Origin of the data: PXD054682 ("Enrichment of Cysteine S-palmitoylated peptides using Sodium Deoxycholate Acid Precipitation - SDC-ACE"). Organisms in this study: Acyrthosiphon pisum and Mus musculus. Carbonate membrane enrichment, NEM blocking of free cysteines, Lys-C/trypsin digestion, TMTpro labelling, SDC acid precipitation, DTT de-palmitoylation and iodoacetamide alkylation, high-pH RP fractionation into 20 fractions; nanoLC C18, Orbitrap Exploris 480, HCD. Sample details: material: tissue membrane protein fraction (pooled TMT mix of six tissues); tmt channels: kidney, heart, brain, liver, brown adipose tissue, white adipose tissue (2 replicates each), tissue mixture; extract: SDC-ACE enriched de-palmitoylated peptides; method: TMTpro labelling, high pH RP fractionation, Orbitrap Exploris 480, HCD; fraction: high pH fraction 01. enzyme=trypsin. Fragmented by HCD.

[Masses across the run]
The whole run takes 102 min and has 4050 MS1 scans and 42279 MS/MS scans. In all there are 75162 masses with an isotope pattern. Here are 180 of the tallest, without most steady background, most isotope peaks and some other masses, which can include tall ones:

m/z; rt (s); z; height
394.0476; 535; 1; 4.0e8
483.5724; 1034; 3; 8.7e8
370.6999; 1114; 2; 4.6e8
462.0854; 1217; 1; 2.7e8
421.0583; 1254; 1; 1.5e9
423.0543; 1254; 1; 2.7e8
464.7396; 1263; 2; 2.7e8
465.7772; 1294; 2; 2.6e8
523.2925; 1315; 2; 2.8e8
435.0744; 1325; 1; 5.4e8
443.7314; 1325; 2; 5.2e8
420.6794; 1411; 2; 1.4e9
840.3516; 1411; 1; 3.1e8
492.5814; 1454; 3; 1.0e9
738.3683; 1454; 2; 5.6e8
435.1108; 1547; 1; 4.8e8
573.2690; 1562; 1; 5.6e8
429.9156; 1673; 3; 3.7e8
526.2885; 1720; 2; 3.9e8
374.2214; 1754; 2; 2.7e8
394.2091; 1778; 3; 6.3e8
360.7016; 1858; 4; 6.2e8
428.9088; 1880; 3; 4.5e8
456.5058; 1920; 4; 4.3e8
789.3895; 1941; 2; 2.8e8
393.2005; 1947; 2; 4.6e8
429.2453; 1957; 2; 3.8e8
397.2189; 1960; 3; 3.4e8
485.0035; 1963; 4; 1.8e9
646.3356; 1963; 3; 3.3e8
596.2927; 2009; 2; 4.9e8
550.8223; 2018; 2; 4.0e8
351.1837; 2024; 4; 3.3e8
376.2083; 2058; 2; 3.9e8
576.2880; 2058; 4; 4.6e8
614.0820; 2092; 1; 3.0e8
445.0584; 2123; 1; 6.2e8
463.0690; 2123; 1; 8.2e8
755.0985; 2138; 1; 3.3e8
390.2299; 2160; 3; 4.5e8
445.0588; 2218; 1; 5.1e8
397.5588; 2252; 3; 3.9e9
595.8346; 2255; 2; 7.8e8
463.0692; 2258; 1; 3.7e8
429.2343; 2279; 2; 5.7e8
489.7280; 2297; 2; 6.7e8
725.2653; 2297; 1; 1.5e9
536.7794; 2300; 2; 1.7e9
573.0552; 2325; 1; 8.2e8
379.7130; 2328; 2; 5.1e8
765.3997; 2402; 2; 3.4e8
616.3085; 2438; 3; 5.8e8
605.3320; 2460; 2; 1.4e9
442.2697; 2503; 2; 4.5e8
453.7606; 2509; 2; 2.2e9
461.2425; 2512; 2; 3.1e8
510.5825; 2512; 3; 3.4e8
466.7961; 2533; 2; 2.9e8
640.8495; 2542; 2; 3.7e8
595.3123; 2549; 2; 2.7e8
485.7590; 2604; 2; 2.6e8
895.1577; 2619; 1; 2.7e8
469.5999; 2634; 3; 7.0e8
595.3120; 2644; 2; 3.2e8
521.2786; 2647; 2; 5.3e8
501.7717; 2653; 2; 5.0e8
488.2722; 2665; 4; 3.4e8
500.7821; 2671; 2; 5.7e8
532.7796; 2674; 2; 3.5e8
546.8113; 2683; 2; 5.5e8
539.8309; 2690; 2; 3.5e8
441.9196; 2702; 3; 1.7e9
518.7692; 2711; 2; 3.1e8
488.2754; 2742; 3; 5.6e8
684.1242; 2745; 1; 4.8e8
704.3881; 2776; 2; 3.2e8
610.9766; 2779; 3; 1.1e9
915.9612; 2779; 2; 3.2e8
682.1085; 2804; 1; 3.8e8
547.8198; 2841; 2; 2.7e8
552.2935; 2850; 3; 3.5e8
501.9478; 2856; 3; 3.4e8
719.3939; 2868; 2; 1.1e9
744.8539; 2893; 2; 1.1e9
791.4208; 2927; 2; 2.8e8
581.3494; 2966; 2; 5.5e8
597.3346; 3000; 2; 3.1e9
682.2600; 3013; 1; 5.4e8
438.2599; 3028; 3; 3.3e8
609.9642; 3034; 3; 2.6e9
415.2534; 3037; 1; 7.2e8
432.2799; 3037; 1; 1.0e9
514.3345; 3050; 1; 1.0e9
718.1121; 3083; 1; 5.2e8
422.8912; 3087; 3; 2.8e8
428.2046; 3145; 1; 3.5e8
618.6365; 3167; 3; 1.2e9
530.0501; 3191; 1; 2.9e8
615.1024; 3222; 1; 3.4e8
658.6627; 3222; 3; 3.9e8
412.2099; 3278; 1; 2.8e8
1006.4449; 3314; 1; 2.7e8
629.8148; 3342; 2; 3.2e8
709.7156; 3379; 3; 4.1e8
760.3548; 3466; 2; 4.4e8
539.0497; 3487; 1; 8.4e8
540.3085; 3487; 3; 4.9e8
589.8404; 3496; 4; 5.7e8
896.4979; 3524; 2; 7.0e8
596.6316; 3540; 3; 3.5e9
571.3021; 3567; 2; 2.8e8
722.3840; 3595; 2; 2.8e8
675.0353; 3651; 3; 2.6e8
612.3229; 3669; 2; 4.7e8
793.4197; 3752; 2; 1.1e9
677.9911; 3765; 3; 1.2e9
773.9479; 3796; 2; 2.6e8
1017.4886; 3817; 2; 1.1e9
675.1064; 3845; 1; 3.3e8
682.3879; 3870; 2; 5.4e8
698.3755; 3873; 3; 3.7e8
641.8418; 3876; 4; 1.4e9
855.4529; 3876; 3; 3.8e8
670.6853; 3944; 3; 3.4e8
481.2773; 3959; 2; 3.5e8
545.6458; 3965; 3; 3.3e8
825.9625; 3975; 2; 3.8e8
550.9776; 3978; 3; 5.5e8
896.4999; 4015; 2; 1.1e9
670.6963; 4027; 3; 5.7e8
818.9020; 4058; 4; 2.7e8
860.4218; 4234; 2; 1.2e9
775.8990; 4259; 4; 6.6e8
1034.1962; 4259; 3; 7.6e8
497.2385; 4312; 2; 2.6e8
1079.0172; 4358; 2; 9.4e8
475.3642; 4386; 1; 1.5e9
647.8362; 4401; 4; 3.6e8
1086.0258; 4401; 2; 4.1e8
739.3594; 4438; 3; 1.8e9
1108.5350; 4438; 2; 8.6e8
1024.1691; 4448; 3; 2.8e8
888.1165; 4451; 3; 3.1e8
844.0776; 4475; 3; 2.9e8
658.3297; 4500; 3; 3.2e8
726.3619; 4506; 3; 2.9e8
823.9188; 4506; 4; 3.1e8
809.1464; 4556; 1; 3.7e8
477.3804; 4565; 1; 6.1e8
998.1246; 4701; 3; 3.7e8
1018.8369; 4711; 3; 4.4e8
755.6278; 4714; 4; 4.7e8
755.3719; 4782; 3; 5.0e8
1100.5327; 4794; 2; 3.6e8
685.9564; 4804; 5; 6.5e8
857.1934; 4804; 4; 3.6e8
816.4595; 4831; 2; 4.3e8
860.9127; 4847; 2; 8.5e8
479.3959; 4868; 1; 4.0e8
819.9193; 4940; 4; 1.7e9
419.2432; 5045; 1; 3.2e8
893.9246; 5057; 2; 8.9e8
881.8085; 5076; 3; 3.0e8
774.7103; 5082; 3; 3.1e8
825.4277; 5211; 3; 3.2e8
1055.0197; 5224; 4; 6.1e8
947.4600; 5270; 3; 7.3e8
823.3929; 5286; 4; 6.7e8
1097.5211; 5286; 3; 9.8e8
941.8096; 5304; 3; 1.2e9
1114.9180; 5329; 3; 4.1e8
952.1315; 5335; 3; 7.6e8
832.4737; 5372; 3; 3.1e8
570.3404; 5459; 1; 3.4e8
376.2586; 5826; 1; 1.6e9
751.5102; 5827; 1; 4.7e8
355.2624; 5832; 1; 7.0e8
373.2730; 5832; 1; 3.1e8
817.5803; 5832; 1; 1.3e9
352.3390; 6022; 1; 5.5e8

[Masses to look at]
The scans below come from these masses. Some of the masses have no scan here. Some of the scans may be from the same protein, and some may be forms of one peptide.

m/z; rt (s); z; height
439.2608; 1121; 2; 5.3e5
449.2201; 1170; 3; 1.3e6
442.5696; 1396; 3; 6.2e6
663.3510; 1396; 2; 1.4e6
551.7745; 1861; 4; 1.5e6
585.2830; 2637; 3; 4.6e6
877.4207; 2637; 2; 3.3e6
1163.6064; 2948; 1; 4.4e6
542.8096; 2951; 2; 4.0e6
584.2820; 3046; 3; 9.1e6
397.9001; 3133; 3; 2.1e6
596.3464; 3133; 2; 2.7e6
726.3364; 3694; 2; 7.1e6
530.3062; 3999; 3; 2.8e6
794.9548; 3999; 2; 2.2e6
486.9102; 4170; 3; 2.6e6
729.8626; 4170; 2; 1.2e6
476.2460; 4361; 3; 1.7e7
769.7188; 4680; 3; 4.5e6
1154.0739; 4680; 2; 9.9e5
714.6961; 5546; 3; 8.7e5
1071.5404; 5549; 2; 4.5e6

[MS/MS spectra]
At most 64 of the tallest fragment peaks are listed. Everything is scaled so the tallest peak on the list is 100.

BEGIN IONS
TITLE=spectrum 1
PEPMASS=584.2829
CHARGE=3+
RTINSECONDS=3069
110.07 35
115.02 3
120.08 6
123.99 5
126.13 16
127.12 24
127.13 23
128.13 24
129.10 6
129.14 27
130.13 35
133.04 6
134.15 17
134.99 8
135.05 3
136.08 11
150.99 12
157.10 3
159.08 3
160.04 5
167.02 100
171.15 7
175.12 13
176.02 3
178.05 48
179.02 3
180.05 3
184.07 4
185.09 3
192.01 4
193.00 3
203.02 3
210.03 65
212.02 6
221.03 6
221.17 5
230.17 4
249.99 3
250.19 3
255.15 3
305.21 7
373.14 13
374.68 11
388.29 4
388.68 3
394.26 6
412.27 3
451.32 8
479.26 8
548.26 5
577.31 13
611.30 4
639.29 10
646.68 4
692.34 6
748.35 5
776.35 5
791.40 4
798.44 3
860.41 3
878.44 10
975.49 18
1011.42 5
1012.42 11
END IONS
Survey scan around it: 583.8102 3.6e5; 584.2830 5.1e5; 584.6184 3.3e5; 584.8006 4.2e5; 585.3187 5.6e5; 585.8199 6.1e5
Candidates: unknown

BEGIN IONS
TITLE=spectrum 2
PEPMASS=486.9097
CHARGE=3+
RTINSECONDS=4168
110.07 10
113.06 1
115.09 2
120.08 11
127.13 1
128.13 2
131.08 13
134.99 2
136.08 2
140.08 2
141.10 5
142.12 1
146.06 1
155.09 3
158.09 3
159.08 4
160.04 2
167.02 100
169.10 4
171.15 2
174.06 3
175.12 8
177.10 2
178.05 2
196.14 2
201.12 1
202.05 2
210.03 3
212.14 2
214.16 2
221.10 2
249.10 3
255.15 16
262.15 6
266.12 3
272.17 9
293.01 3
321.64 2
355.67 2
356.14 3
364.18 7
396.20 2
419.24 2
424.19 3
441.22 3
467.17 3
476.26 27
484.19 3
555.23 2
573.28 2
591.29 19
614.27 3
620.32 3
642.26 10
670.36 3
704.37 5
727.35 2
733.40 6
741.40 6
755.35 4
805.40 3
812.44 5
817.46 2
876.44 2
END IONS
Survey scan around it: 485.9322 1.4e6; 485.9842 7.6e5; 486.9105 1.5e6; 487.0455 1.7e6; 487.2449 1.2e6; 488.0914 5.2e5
Candidates:
- SAQHW[+31.9898]LLDGFPR | strong
Fragment assignments: 110.07 (imm. H), 120.08 (imm. F), 131.08 (a2), 158.09 (y1-NH3), 159.08 (b2), 175.12 (y1), 255.15 (y2-NH3), 272.17 (y2), 321.64 (b5++), 396.20 (a4), 419.24 (y3), 424.19 (b4), 476.26 (y4), 484.19 (int QHW[+31.9898]), 555.23 (int AQHW[+31.9898]), 573.28 (y5-H2O), 591.29 (y5), 614.27 (a5), 642.26 (b5), 704.37 (y6), 727.35 (a6), 755.35 (b6), 817.46 (y7)

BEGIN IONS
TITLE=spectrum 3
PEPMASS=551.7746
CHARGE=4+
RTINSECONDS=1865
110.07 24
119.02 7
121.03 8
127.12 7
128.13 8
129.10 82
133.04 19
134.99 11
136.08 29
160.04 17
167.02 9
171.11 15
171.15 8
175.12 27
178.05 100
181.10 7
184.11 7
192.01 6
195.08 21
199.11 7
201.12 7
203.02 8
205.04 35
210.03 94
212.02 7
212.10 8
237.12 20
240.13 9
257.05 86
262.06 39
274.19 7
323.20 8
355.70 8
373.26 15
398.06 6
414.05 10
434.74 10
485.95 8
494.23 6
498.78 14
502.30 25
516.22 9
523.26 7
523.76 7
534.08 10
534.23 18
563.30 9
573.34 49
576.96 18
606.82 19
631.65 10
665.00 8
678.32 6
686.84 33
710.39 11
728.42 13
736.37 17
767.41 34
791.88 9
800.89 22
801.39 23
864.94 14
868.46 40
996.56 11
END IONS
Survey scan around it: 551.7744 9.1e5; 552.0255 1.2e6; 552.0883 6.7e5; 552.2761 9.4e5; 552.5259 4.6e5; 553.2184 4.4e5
Candidates:
- NPTYKEVC[+57.0215]SEKTGHAEVVR | very strong
Fragment assignments: 110.07 (imm. H), 133.04 (imm. C(cam)), 136.08 (imm. Y), 175.12 (y1), 184.11 (a2), 195.08 (b2-NH3), 212.10 (b2), 274.19 (y2), 355.70 (y6++), 373.26 (y3), 434.74 (y8++), 498.78 (y9++), 502.30 (y4), 523.26 (y18++++), 563.30 (y10++), 573.34 (y5), 576.96 (y15+++), 606.82 (y11++), 665.00 (y17+++), 678.32 (y12-NH3++), 686.84 (y12++), 710.39 (y6), 736.37 (y13++), 767.41 (y7), 791.88 (y14-H2O++), 800.89 (y14++), 801.39 (y14++ M+1), 864.94 (y15++), 868.46 (y8), 996.56 (y9)

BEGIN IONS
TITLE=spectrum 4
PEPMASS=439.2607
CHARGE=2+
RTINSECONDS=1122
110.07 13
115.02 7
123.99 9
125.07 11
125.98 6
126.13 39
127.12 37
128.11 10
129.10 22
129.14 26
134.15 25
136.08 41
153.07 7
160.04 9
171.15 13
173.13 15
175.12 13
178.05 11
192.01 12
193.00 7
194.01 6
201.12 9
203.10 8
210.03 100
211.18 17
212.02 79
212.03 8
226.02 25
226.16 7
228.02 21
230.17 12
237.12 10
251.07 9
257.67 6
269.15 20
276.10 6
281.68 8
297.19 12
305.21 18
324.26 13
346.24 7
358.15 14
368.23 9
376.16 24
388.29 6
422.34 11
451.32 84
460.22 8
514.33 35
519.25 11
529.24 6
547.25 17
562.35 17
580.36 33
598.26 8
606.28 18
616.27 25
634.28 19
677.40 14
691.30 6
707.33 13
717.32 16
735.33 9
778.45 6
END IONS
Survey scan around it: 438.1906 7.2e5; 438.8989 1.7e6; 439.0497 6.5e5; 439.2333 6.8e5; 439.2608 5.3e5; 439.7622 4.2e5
Candidates:
- VTYPAKAK | strong
Fragment assignments: 129.10 (y1-H2O), 136.08 (imm. Y), 173.13 (a2), 201.12 (b2), 257.67 (y5++), 346.24 (y3), 514.33 (y5), 677.40 (y6), 778.45 (y7)

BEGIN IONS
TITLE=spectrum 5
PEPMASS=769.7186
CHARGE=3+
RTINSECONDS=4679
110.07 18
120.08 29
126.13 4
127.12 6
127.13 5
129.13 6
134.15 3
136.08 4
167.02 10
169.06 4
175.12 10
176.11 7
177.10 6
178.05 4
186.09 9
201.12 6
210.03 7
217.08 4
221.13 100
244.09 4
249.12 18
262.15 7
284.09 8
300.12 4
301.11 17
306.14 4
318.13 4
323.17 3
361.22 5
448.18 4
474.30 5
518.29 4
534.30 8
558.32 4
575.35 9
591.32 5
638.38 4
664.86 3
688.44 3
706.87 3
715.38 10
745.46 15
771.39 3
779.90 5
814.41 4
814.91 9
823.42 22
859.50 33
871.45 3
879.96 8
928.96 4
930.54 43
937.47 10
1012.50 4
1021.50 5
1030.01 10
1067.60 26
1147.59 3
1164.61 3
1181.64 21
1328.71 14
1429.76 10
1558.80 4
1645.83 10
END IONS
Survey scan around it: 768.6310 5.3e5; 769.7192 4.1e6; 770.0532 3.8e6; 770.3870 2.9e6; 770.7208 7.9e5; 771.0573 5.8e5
Candidates:
- TFGQDISETFNHANGLTLVSR | very strong
Fragment assignments: 110.07 (imm. H), 120.08 (imm. F), 175.12 (y1), 186.09 (int GQ), 201.12 (int IS), 217.08 (int SE), 221.13 (a2), 244.09 (int QD), 249.12 (b2), 262.15 (y2), 300.12 (int SET-H2O), 301.11 (int GQD), 306.14 (b3), 318.13 (int SET), 361.22 (y3), 448.18 (int FGQD), 474.30 (y4), 534.30 (y10++), 558.32 (y5-NH3), 575.35 (y5), 591.32 (y11++), 664.86 (y12++), 688.44 (y6), 706.87 (y13-NH3++), 715.38 (y13++), 745.46 (y7), 771.39 (y14-NH3++), 779.90 (y14++), 814.41 (y15-H2O++), 814.91 (y15-NH3++), 823.42 (y15++), 859.50 (y8), 871.45 (y16-NH3++), 879.96 (y16++), 928.96 (y17-NH3++), 930.54 (y9), 937.47 (y17++), 1021.50 (y19-NH3++), 1030.01 (y19++), 1067.60 (y10), 1164.61 (y11-NH3), 1181.64 (y11), 1328.71 (y12), 1429.76 (y13), 1558.80 (y14), 1645.83 (y15)

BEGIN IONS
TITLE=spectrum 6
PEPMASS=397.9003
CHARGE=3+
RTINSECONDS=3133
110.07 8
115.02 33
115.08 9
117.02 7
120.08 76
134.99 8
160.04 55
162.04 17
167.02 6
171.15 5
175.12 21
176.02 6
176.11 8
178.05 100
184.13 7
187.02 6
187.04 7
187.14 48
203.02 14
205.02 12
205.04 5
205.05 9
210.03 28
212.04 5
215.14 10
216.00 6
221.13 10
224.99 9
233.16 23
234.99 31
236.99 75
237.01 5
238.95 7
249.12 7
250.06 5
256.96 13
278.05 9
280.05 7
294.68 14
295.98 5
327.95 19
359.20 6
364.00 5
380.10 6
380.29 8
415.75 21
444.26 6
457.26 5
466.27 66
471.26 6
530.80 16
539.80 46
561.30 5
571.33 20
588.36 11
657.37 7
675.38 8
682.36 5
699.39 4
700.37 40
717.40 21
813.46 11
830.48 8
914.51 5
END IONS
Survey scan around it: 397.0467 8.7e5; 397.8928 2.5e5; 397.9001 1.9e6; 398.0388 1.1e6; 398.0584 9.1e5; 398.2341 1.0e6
Candidates:
- IFTIESARVR | very strong
Fragment assignments: 120.08 (imm. F), 175.12 (y1), 233.16 (a2), 294.68 (y5++), 359.20 (y6++), 415.75 (y7++), 457.26 (y8-H2O++), 466.27 (y8++), 530.80 (y9-H2O++), 539.80 (y9++), 571.33 (y5-NH3), 588.36 (y5), 699.39 (y6-H2O), 700.37 (y6-NH3), 717.40 (y6), 813.46 (y7-NH3), 830.48 (y7), 914.51 (y8-NH3)

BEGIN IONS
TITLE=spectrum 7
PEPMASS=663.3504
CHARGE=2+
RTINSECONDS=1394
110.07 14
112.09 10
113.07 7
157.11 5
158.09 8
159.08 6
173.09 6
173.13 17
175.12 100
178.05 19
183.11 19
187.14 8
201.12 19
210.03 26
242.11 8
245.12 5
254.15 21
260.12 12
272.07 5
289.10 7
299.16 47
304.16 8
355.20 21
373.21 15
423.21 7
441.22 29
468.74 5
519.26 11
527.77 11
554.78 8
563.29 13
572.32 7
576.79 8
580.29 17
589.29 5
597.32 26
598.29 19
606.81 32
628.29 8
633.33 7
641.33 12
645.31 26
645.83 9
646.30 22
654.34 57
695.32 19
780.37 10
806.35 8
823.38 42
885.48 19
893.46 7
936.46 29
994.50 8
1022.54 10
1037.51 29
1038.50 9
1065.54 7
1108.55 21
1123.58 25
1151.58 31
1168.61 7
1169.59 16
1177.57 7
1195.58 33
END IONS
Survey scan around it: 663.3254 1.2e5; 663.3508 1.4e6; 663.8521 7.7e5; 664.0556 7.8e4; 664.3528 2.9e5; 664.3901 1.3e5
Candidates:
- ISATLQDRHER | very strong
Fragment assignments: 110.07 (imm. H), 112.09 (imm. R-NH3), 157.11 (y1-H2O), 158.09 (y1-NH3), 159.08 (int SA), 173.09 (int AT), 173.13 (a2), 175.12 (y1), 183.11 (b2-H2O), 201.12 (b2), 242.11 (int SAT-H2O), 254.15 (b3-H2O), 260.12 (int SAT), 304.16 (y2), 355.20 (b4-H2O), 373.21 (b4), 423.21 (y3-H2O), 441.22 (y3), 468.74 (y7-NH3++), 519.26 (y8-NH3++), 527.77 (y8++), 554.78 (y9-NH3++), 563.29 (y9++), 580.29 (y4-NH3), 597.32 (y4), 598.29 (y10-NH3++), 606.81 (y10++), 654.34 (p-H2O++), 695.32 (y5-NH3), 823.38 (y6-NH3), 885.48 (b8), 936.46 (y7-NH3), 1022.54 (b9), 1037.51 (y8-NH3), 1108.55 (y9-NH3), 1123.58 (a10), 1151.58 (b10), 1195.58 (y10-NH3)

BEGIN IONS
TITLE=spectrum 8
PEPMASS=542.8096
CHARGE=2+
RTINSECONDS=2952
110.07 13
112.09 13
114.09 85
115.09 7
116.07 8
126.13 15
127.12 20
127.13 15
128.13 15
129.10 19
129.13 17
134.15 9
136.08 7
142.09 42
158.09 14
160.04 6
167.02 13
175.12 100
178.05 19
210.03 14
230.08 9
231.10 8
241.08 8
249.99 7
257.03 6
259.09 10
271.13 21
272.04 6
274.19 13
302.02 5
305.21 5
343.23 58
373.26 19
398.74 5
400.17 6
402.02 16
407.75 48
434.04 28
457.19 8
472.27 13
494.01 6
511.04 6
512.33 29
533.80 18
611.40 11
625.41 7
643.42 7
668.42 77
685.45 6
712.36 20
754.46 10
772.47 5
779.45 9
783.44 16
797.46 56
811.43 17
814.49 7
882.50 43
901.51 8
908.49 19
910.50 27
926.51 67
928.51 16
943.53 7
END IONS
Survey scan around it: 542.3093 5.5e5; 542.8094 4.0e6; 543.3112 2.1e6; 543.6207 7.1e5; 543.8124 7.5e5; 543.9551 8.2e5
Candidates:
- [+42.0106]-VEEGVRVVR | very strong
Fragment assignments: 112.09 (imm. R-NH3), 114.09 (a1), 142.09 (b1), 158.09 (y1-NH3), 175.12 (y1), 231.10 (int EE-CO), 241.08 (int EE-H2O), 259.09 (int EE), 271.13 (b2), 274.19 (y2), 343.23 (y6++), 373.26 (y3), 398.74 (y7-H2O++), 400.17 (b3), 407.75 (y7++), 457.19 (b4), 472.27 (y8++), 512.33 (y4-NH3), 533.80 (p-H2O++), 611.40 (y5-NH3), 668.42 (y6-NH3), 685.45 (y6), 712.36 (b6), 783.44 (a7), 797.46 (y7-NH3), 811.43 (b7), 814.49 (y7), 882.50 (a8), 910.50 (b8), 926.51 (y8-NH3), 943.53 (y8)

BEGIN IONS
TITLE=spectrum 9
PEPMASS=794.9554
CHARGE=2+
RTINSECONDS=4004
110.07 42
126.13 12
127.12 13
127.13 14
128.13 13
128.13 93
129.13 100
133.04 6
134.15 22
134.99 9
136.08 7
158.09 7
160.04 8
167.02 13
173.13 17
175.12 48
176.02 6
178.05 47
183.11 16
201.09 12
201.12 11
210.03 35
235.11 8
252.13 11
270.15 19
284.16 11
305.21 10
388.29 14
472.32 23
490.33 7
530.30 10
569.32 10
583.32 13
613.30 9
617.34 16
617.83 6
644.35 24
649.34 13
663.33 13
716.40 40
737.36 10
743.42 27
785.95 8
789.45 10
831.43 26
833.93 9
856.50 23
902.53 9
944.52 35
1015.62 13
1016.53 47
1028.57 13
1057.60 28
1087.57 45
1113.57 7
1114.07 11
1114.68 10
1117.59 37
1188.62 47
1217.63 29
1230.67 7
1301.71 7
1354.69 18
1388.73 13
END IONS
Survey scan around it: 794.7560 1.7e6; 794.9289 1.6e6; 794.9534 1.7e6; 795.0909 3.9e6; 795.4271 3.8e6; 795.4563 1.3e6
Candidates:
- SGSSRVLITTDLLAR | strong
Fragment assignments: 158.09 (y1-NH3), 175.12 (y1), 472.32 (y4), 785.95 (p-H2O++), 789.45 (y7), 902.53 (y8), 1015.62 (y9), 1114.68 (y10), 1117.59 (b11), 1230.67 (b12)

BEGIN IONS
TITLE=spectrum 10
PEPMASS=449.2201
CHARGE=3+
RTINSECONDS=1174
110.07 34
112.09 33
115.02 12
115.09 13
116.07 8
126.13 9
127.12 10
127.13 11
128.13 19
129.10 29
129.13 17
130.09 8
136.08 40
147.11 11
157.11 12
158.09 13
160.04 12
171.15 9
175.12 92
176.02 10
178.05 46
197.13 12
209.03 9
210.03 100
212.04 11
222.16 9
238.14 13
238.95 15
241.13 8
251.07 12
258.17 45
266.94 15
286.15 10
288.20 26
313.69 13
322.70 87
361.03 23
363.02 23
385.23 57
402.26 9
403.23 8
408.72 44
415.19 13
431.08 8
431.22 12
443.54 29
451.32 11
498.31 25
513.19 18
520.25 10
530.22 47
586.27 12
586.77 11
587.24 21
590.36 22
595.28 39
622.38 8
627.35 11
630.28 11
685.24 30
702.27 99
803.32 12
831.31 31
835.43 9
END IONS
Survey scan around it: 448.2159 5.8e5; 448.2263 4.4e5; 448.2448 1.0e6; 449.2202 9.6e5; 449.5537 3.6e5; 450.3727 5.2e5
Candidates:
- REEDGDELARR | very strong
Fragment assignments: 112.09 (imm. R-NH3), 157.11 (y1-H2O), 158.09 (y1-NH3), 175.12 (y1), 258.17 (y4++), 286.15 (b2), 313.69 (y5-H2O++), 322.70 (y5++), 385.23 (y3-NH3), 402.26 (y3), 408.72 (y7++), 415.19 (b3), 443.54 (p-NH3+++), 498.31 (y4-NH3), 513.19 (b4-NH3), 530.22 (b4), 586.27 (b10++), 586.77 (y10-NH3++), 587.24 (b5), 595.28 (y10++), 627.35 (y5-NH3), 685.24 (b6-NH3), 702.27 (b6), 803.32 (a7), 831.31 (b7)

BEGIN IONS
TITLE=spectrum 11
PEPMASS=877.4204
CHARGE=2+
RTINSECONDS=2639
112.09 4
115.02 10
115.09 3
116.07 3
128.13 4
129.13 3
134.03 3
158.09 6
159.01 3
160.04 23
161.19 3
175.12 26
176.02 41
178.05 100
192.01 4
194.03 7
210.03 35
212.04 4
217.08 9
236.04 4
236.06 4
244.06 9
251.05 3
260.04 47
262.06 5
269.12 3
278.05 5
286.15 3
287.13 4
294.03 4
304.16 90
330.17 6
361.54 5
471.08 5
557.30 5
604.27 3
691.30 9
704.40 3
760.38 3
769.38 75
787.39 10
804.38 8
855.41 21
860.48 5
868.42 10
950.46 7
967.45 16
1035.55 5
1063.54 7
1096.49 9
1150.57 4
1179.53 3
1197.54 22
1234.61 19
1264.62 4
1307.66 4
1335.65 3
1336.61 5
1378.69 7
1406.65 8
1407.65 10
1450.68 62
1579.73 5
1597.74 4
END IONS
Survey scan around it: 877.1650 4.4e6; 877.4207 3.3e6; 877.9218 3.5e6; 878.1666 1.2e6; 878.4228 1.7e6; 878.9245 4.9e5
Candidates:
- TDIARTEYLSNADER | very strong
Fragment assignments: 112.09 (imm. R-NH3), 158.09 (y1-NH3), 175.12 (y1), 217.08 (b2), 286.15 (y2-H2O), 287.13 (y2-NH3), 304.16 (y2), 330.17 (b3), 557.30 (b5), 604.27 (y5), 691.30 (y6), 760.38 (y13-H2O++), 769.38 (y13++), 787.39 (b7), 804.38 (y7), 868.42 (p-H2O++), 950.46 (b8), 967.45 (y8), 1035.55 (a9), 1063.54 (b9), 1096.49 (y9), 1150.57 (b10), 1179.53 (y10-H2O), 1197.54 (y10), 1264.62 (b11), 1307.66 (a12), 1335.65 (b12), 1336.61 (y11-NH3), 1406.65 (y12-H2O), 1407.65 (y12-NH3), 1450.68 (b13), 1579.73 (b14)

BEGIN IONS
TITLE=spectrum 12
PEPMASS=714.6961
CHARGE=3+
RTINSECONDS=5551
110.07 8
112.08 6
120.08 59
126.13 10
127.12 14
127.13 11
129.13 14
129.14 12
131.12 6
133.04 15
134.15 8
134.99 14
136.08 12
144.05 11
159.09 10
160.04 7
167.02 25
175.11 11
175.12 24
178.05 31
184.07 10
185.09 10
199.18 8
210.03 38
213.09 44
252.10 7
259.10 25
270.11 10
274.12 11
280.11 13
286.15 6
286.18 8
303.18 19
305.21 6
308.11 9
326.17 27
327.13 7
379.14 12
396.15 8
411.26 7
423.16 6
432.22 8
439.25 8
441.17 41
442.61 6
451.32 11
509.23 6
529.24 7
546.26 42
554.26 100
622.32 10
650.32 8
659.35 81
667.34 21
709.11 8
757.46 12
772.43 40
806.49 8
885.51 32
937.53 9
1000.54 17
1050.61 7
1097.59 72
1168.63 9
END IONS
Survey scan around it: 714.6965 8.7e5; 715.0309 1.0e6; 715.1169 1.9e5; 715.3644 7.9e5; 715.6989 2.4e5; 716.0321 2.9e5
Candidates:
- [-17.0265]-QASGNLLC[+57.0215]FAPDLIINEQR | very strong
Fragment assignments: 120.08 (imm. F), 133.04 (imm. C(cam)), 175.12 (y1), 185.09 (int PD-CO), 213.09 (int PD), 252.10 (b3-H2O), 259.10 (int SGN), 270.11 (b3), 274.12 (int LC[+57.0215]), 280.11 (int C[+57.0215]F-CO), 286.15 (y2-NH3), 303.18 (y2), 308.11 (int C[+57.0215]F), 326.17 (int PDL), 327.13 (b4), 379.14 (int C[+57.0215]FA), 423.16 (b5-H2O), 432.22 (y3), 439.25 (int PDLI), 441.17 (b5), 529.24 (y4-NH3), 546.26 (y4), 554.26 (b6), 650.32 (b7-NH3), 659.35 (y5), 667.34 (b7), 772.43 (y6), 885.51 (y7), 1000.54 (y8), 1097.59 (y9), 1168.63 (y10)

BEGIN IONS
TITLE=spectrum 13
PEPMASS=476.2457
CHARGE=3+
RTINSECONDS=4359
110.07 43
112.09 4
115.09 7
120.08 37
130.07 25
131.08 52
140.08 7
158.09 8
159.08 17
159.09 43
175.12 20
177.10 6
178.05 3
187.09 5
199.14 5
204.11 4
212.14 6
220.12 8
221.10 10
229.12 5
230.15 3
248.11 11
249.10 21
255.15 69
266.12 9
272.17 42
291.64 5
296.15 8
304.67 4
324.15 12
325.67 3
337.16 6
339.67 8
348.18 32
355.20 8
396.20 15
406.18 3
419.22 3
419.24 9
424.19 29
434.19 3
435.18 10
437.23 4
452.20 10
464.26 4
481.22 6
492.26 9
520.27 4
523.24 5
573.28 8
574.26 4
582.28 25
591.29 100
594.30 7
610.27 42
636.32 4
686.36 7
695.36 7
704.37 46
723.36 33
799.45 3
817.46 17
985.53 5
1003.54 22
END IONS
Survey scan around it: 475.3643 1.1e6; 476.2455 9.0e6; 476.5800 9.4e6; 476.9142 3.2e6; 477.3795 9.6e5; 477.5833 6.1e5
Relative to scan 2, this peptide measures about 31.99 Da lighter. The peaks in common include that scan's b2, b4, y1, y2, y3, y5, y6 and y7. Moved by the same mass: scan 2's b5 to 610.27, b6 to 723.36.
Candidates:
- SAQHWLLDGFPR | very strong
Fragment assignments: 110.07 (imm. H), 112.09 (imm. R-NH3), 120.08 (imm. F), 131.08 (a2), 158.09 (y1-NH3), 159.08 (b2), 159.09 (imm. W), 175.12 (y1), 229.12 (int LD), 255.15 (y2-NH3), 266.12 (int QH), 272.17 (y2), 296.15 (y5++), 324.15 (int HW), 337.16 (int AQH), 396.20 (a4), 406.18 (b4-H2O), 419.24 (y3), 424.19 (b4), 437.23 (int HWL), 452.20 (int QHW), 523.24 (int AQHW), 573.28 (y5-H2O), 574.26 (y5-NH3), 582.28 (a5), 591.29 (y5), 610.27 (b5), 686.36 (y6-H2O), 695.36 (a6), 704.37 (y6), 723.36 (b6), 799.45 (y7-H2O), 817.46 (y7), 985.53 (y8-H2O), 1003.54 (y8)

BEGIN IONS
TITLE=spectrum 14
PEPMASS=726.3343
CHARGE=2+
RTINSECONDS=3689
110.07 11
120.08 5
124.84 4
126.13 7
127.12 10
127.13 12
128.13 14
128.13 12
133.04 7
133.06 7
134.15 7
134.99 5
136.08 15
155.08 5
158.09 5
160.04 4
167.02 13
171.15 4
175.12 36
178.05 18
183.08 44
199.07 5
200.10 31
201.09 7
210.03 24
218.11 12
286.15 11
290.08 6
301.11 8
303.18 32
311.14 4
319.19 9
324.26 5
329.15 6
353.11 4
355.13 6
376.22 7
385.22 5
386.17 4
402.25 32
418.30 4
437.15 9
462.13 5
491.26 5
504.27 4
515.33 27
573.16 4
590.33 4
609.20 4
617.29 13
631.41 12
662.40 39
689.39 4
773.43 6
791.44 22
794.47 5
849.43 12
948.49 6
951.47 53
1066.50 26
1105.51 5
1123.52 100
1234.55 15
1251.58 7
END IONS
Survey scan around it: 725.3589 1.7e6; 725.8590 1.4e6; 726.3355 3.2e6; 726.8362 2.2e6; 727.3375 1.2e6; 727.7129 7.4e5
Candidates:
- [+42.0106]-SAQGDC[+57.0215]EFLVQR | very strong
Fragment assignments: 120.08 (imm. F), 133.04 (imm. C(cam)), 158.09 (y1-NH3), 175.12 (y1), 183.08 (b2-H2O), 200.10 (int AQ), 201.09 (b2), 286.15 (y2-NH3), 290.08 (int C[+57.0215]E), 301.11 (int QGD), 303.18 (y2), 311.14 (b3-H2O), 329.15 (b3), 385.22 (y3-NH3), 386.17 (b4), 402.25 (y3), 437.15 (int C[+57.0215]EF), 462.13 (int GDC[+57.0215]E), 515.33 (y4), 617.29 (y10-H2O++), 662.40 (y5), 773.43 (y6-H2O), 791.44 (y6), 951.47 (y7), 1066.50 (y8), 1105.51 (y9-H2O), 1123.52 (y9), 1234.55 (y10-NH3), 1251.58 (y10)

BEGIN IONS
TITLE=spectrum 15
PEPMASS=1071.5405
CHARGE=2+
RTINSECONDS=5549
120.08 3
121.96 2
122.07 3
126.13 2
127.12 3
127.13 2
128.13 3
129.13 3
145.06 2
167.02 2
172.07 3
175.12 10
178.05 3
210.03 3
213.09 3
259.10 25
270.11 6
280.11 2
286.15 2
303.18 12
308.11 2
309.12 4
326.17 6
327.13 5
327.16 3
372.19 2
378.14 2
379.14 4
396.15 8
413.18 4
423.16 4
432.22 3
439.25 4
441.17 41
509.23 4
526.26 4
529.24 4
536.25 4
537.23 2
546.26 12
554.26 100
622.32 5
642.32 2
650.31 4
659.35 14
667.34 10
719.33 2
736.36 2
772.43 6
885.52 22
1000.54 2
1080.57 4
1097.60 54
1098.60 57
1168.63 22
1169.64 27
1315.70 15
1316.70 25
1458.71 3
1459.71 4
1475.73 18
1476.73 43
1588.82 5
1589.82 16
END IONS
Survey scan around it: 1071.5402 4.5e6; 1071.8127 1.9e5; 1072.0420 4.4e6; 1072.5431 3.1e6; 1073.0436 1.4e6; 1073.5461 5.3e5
The same neutral mass as scan 12, in a different charge state and at about the same time. Recurring here: scan 12's y3, y4, y5, y6, y7, y8, y9 and y10.
Candidates:
- [-17.0265]-QASGNLLC[+57.0215]FAPDLIINEQR | very strong
Fragment assignments: 120.08 (imm. F), 145.06 (int SG), 172.07 (int GN), 175.12 (y1), 213.09 (int PD), 259.10 (int SGN), 270.11 (b3), 280.11 (int C[+57.0215]F-CO), 286.15 (y2-NH3), 303.18 (y2), 308.11 (int C[+57.0215]F), 309.12 (b4-H2O), 326.17 (int PDL), 327.13 (b4), 372.19 (int SGNL), 379.14 (int C[+57.0215]FA), 413.18 (a5), 423.16 (b5-H2O), 432.22 (y3), 439.25 (int PDLI), 441.17 (b5), 526.26 (a6), 529.24 (y4-NH3), 536.25 (b6-H2O), 537.23 (b6-NH3), 546.26 (y4), 554.26 (b6), 642.32 (y5-NH3), 650.31 (b7-NH3), 659.35 (y5), 667.34 (b7), 772.43 (y6), 885.52 (y7), 1000.54 (y8), 1080.57 (y9-NH3), 1097.60 (y9), 1098.60 (y9 M+1), 1168.63 (y10), 1169.64 (y10 M+1), 1315.70 (y11), 1458.71 (y12-NH3), 1459.71 (y12-NH3 M+1), 1475.73 (y12), 1588.82 (y13)

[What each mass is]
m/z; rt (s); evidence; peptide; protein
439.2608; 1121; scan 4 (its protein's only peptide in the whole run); VTYPAKAK; Rpn2 (rests on one peptide)
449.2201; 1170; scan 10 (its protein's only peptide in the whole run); REEDGDELARR; Cpox (rests on one peptide)
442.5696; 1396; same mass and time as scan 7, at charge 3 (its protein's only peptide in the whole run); ISATLQDRHER; Vps51 (rests on one peptide)
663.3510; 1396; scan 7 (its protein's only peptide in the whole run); ISATLQDRHER; Vps51 (rests on one peptide)
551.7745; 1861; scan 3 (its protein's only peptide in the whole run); NPTYKEVC[+57.0215]SEKTGHAEVVR; Msra (rests on one peptide)
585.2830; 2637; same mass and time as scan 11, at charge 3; TDIARTEYLSNADER; Dync1h1
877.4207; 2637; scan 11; TDIARTEYLSNADER; Dync1h1
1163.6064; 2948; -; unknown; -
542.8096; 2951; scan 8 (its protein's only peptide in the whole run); [+42.0106]-VEEGVRVVR; Wdr75 (rests on one peptide)
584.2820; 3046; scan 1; unknown; -
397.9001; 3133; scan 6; IFTIESARVR; Dync1h1
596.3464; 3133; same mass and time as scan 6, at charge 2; IFTIESARVR; Dync1h1
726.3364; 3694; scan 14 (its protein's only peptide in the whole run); [+42.0106]-SAQGDC[+57.0215]EFLVQR; Ints10 (rests on one peptide)
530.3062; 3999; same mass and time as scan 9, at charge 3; SGSSRVLITTDLLAR; Eif4a1 (or a close relative)
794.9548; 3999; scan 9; SGSSRVLITTDLLAR; Eif4a1 (or a close relative)
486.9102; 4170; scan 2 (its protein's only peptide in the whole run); SAQHW[+31.9898]LLDGFPR; Ak4 (rests on one peptide)
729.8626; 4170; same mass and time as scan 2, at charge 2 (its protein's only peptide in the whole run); SAQHW[+31.9898]LLDGFPR; Ak4 (rests on one peptide)
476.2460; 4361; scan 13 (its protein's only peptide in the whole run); SAQHWLLDGFPR; Ak4 (rests on one peptide)
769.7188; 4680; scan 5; TFGQDISETFNHANGLTLVSR; Ppp2ca (or a close relative)
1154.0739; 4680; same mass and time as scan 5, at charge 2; TFGQDISETFNHANGLTLVSR; Ppp2ca (or a close relative)
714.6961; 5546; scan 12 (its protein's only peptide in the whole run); [-17.0265]-QASGNLLC[+57.0215]FAPDLIINEQR; Nr3c1 (rests on one peptide)
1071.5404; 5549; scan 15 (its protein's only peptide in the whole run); [-17.0265]-QASGNLLC[+57.0215]FAPDLIINEQR; Nr3c1 (rests on one peptide)

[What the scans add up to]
- Scans 6 and 11: 2 peptides of Cytoplasmic dynein 1 heavy chain 1 (Dync1h1, Q9JHU4). These scans cover residues 715-724 and 3543-3557 of its 4644 residues.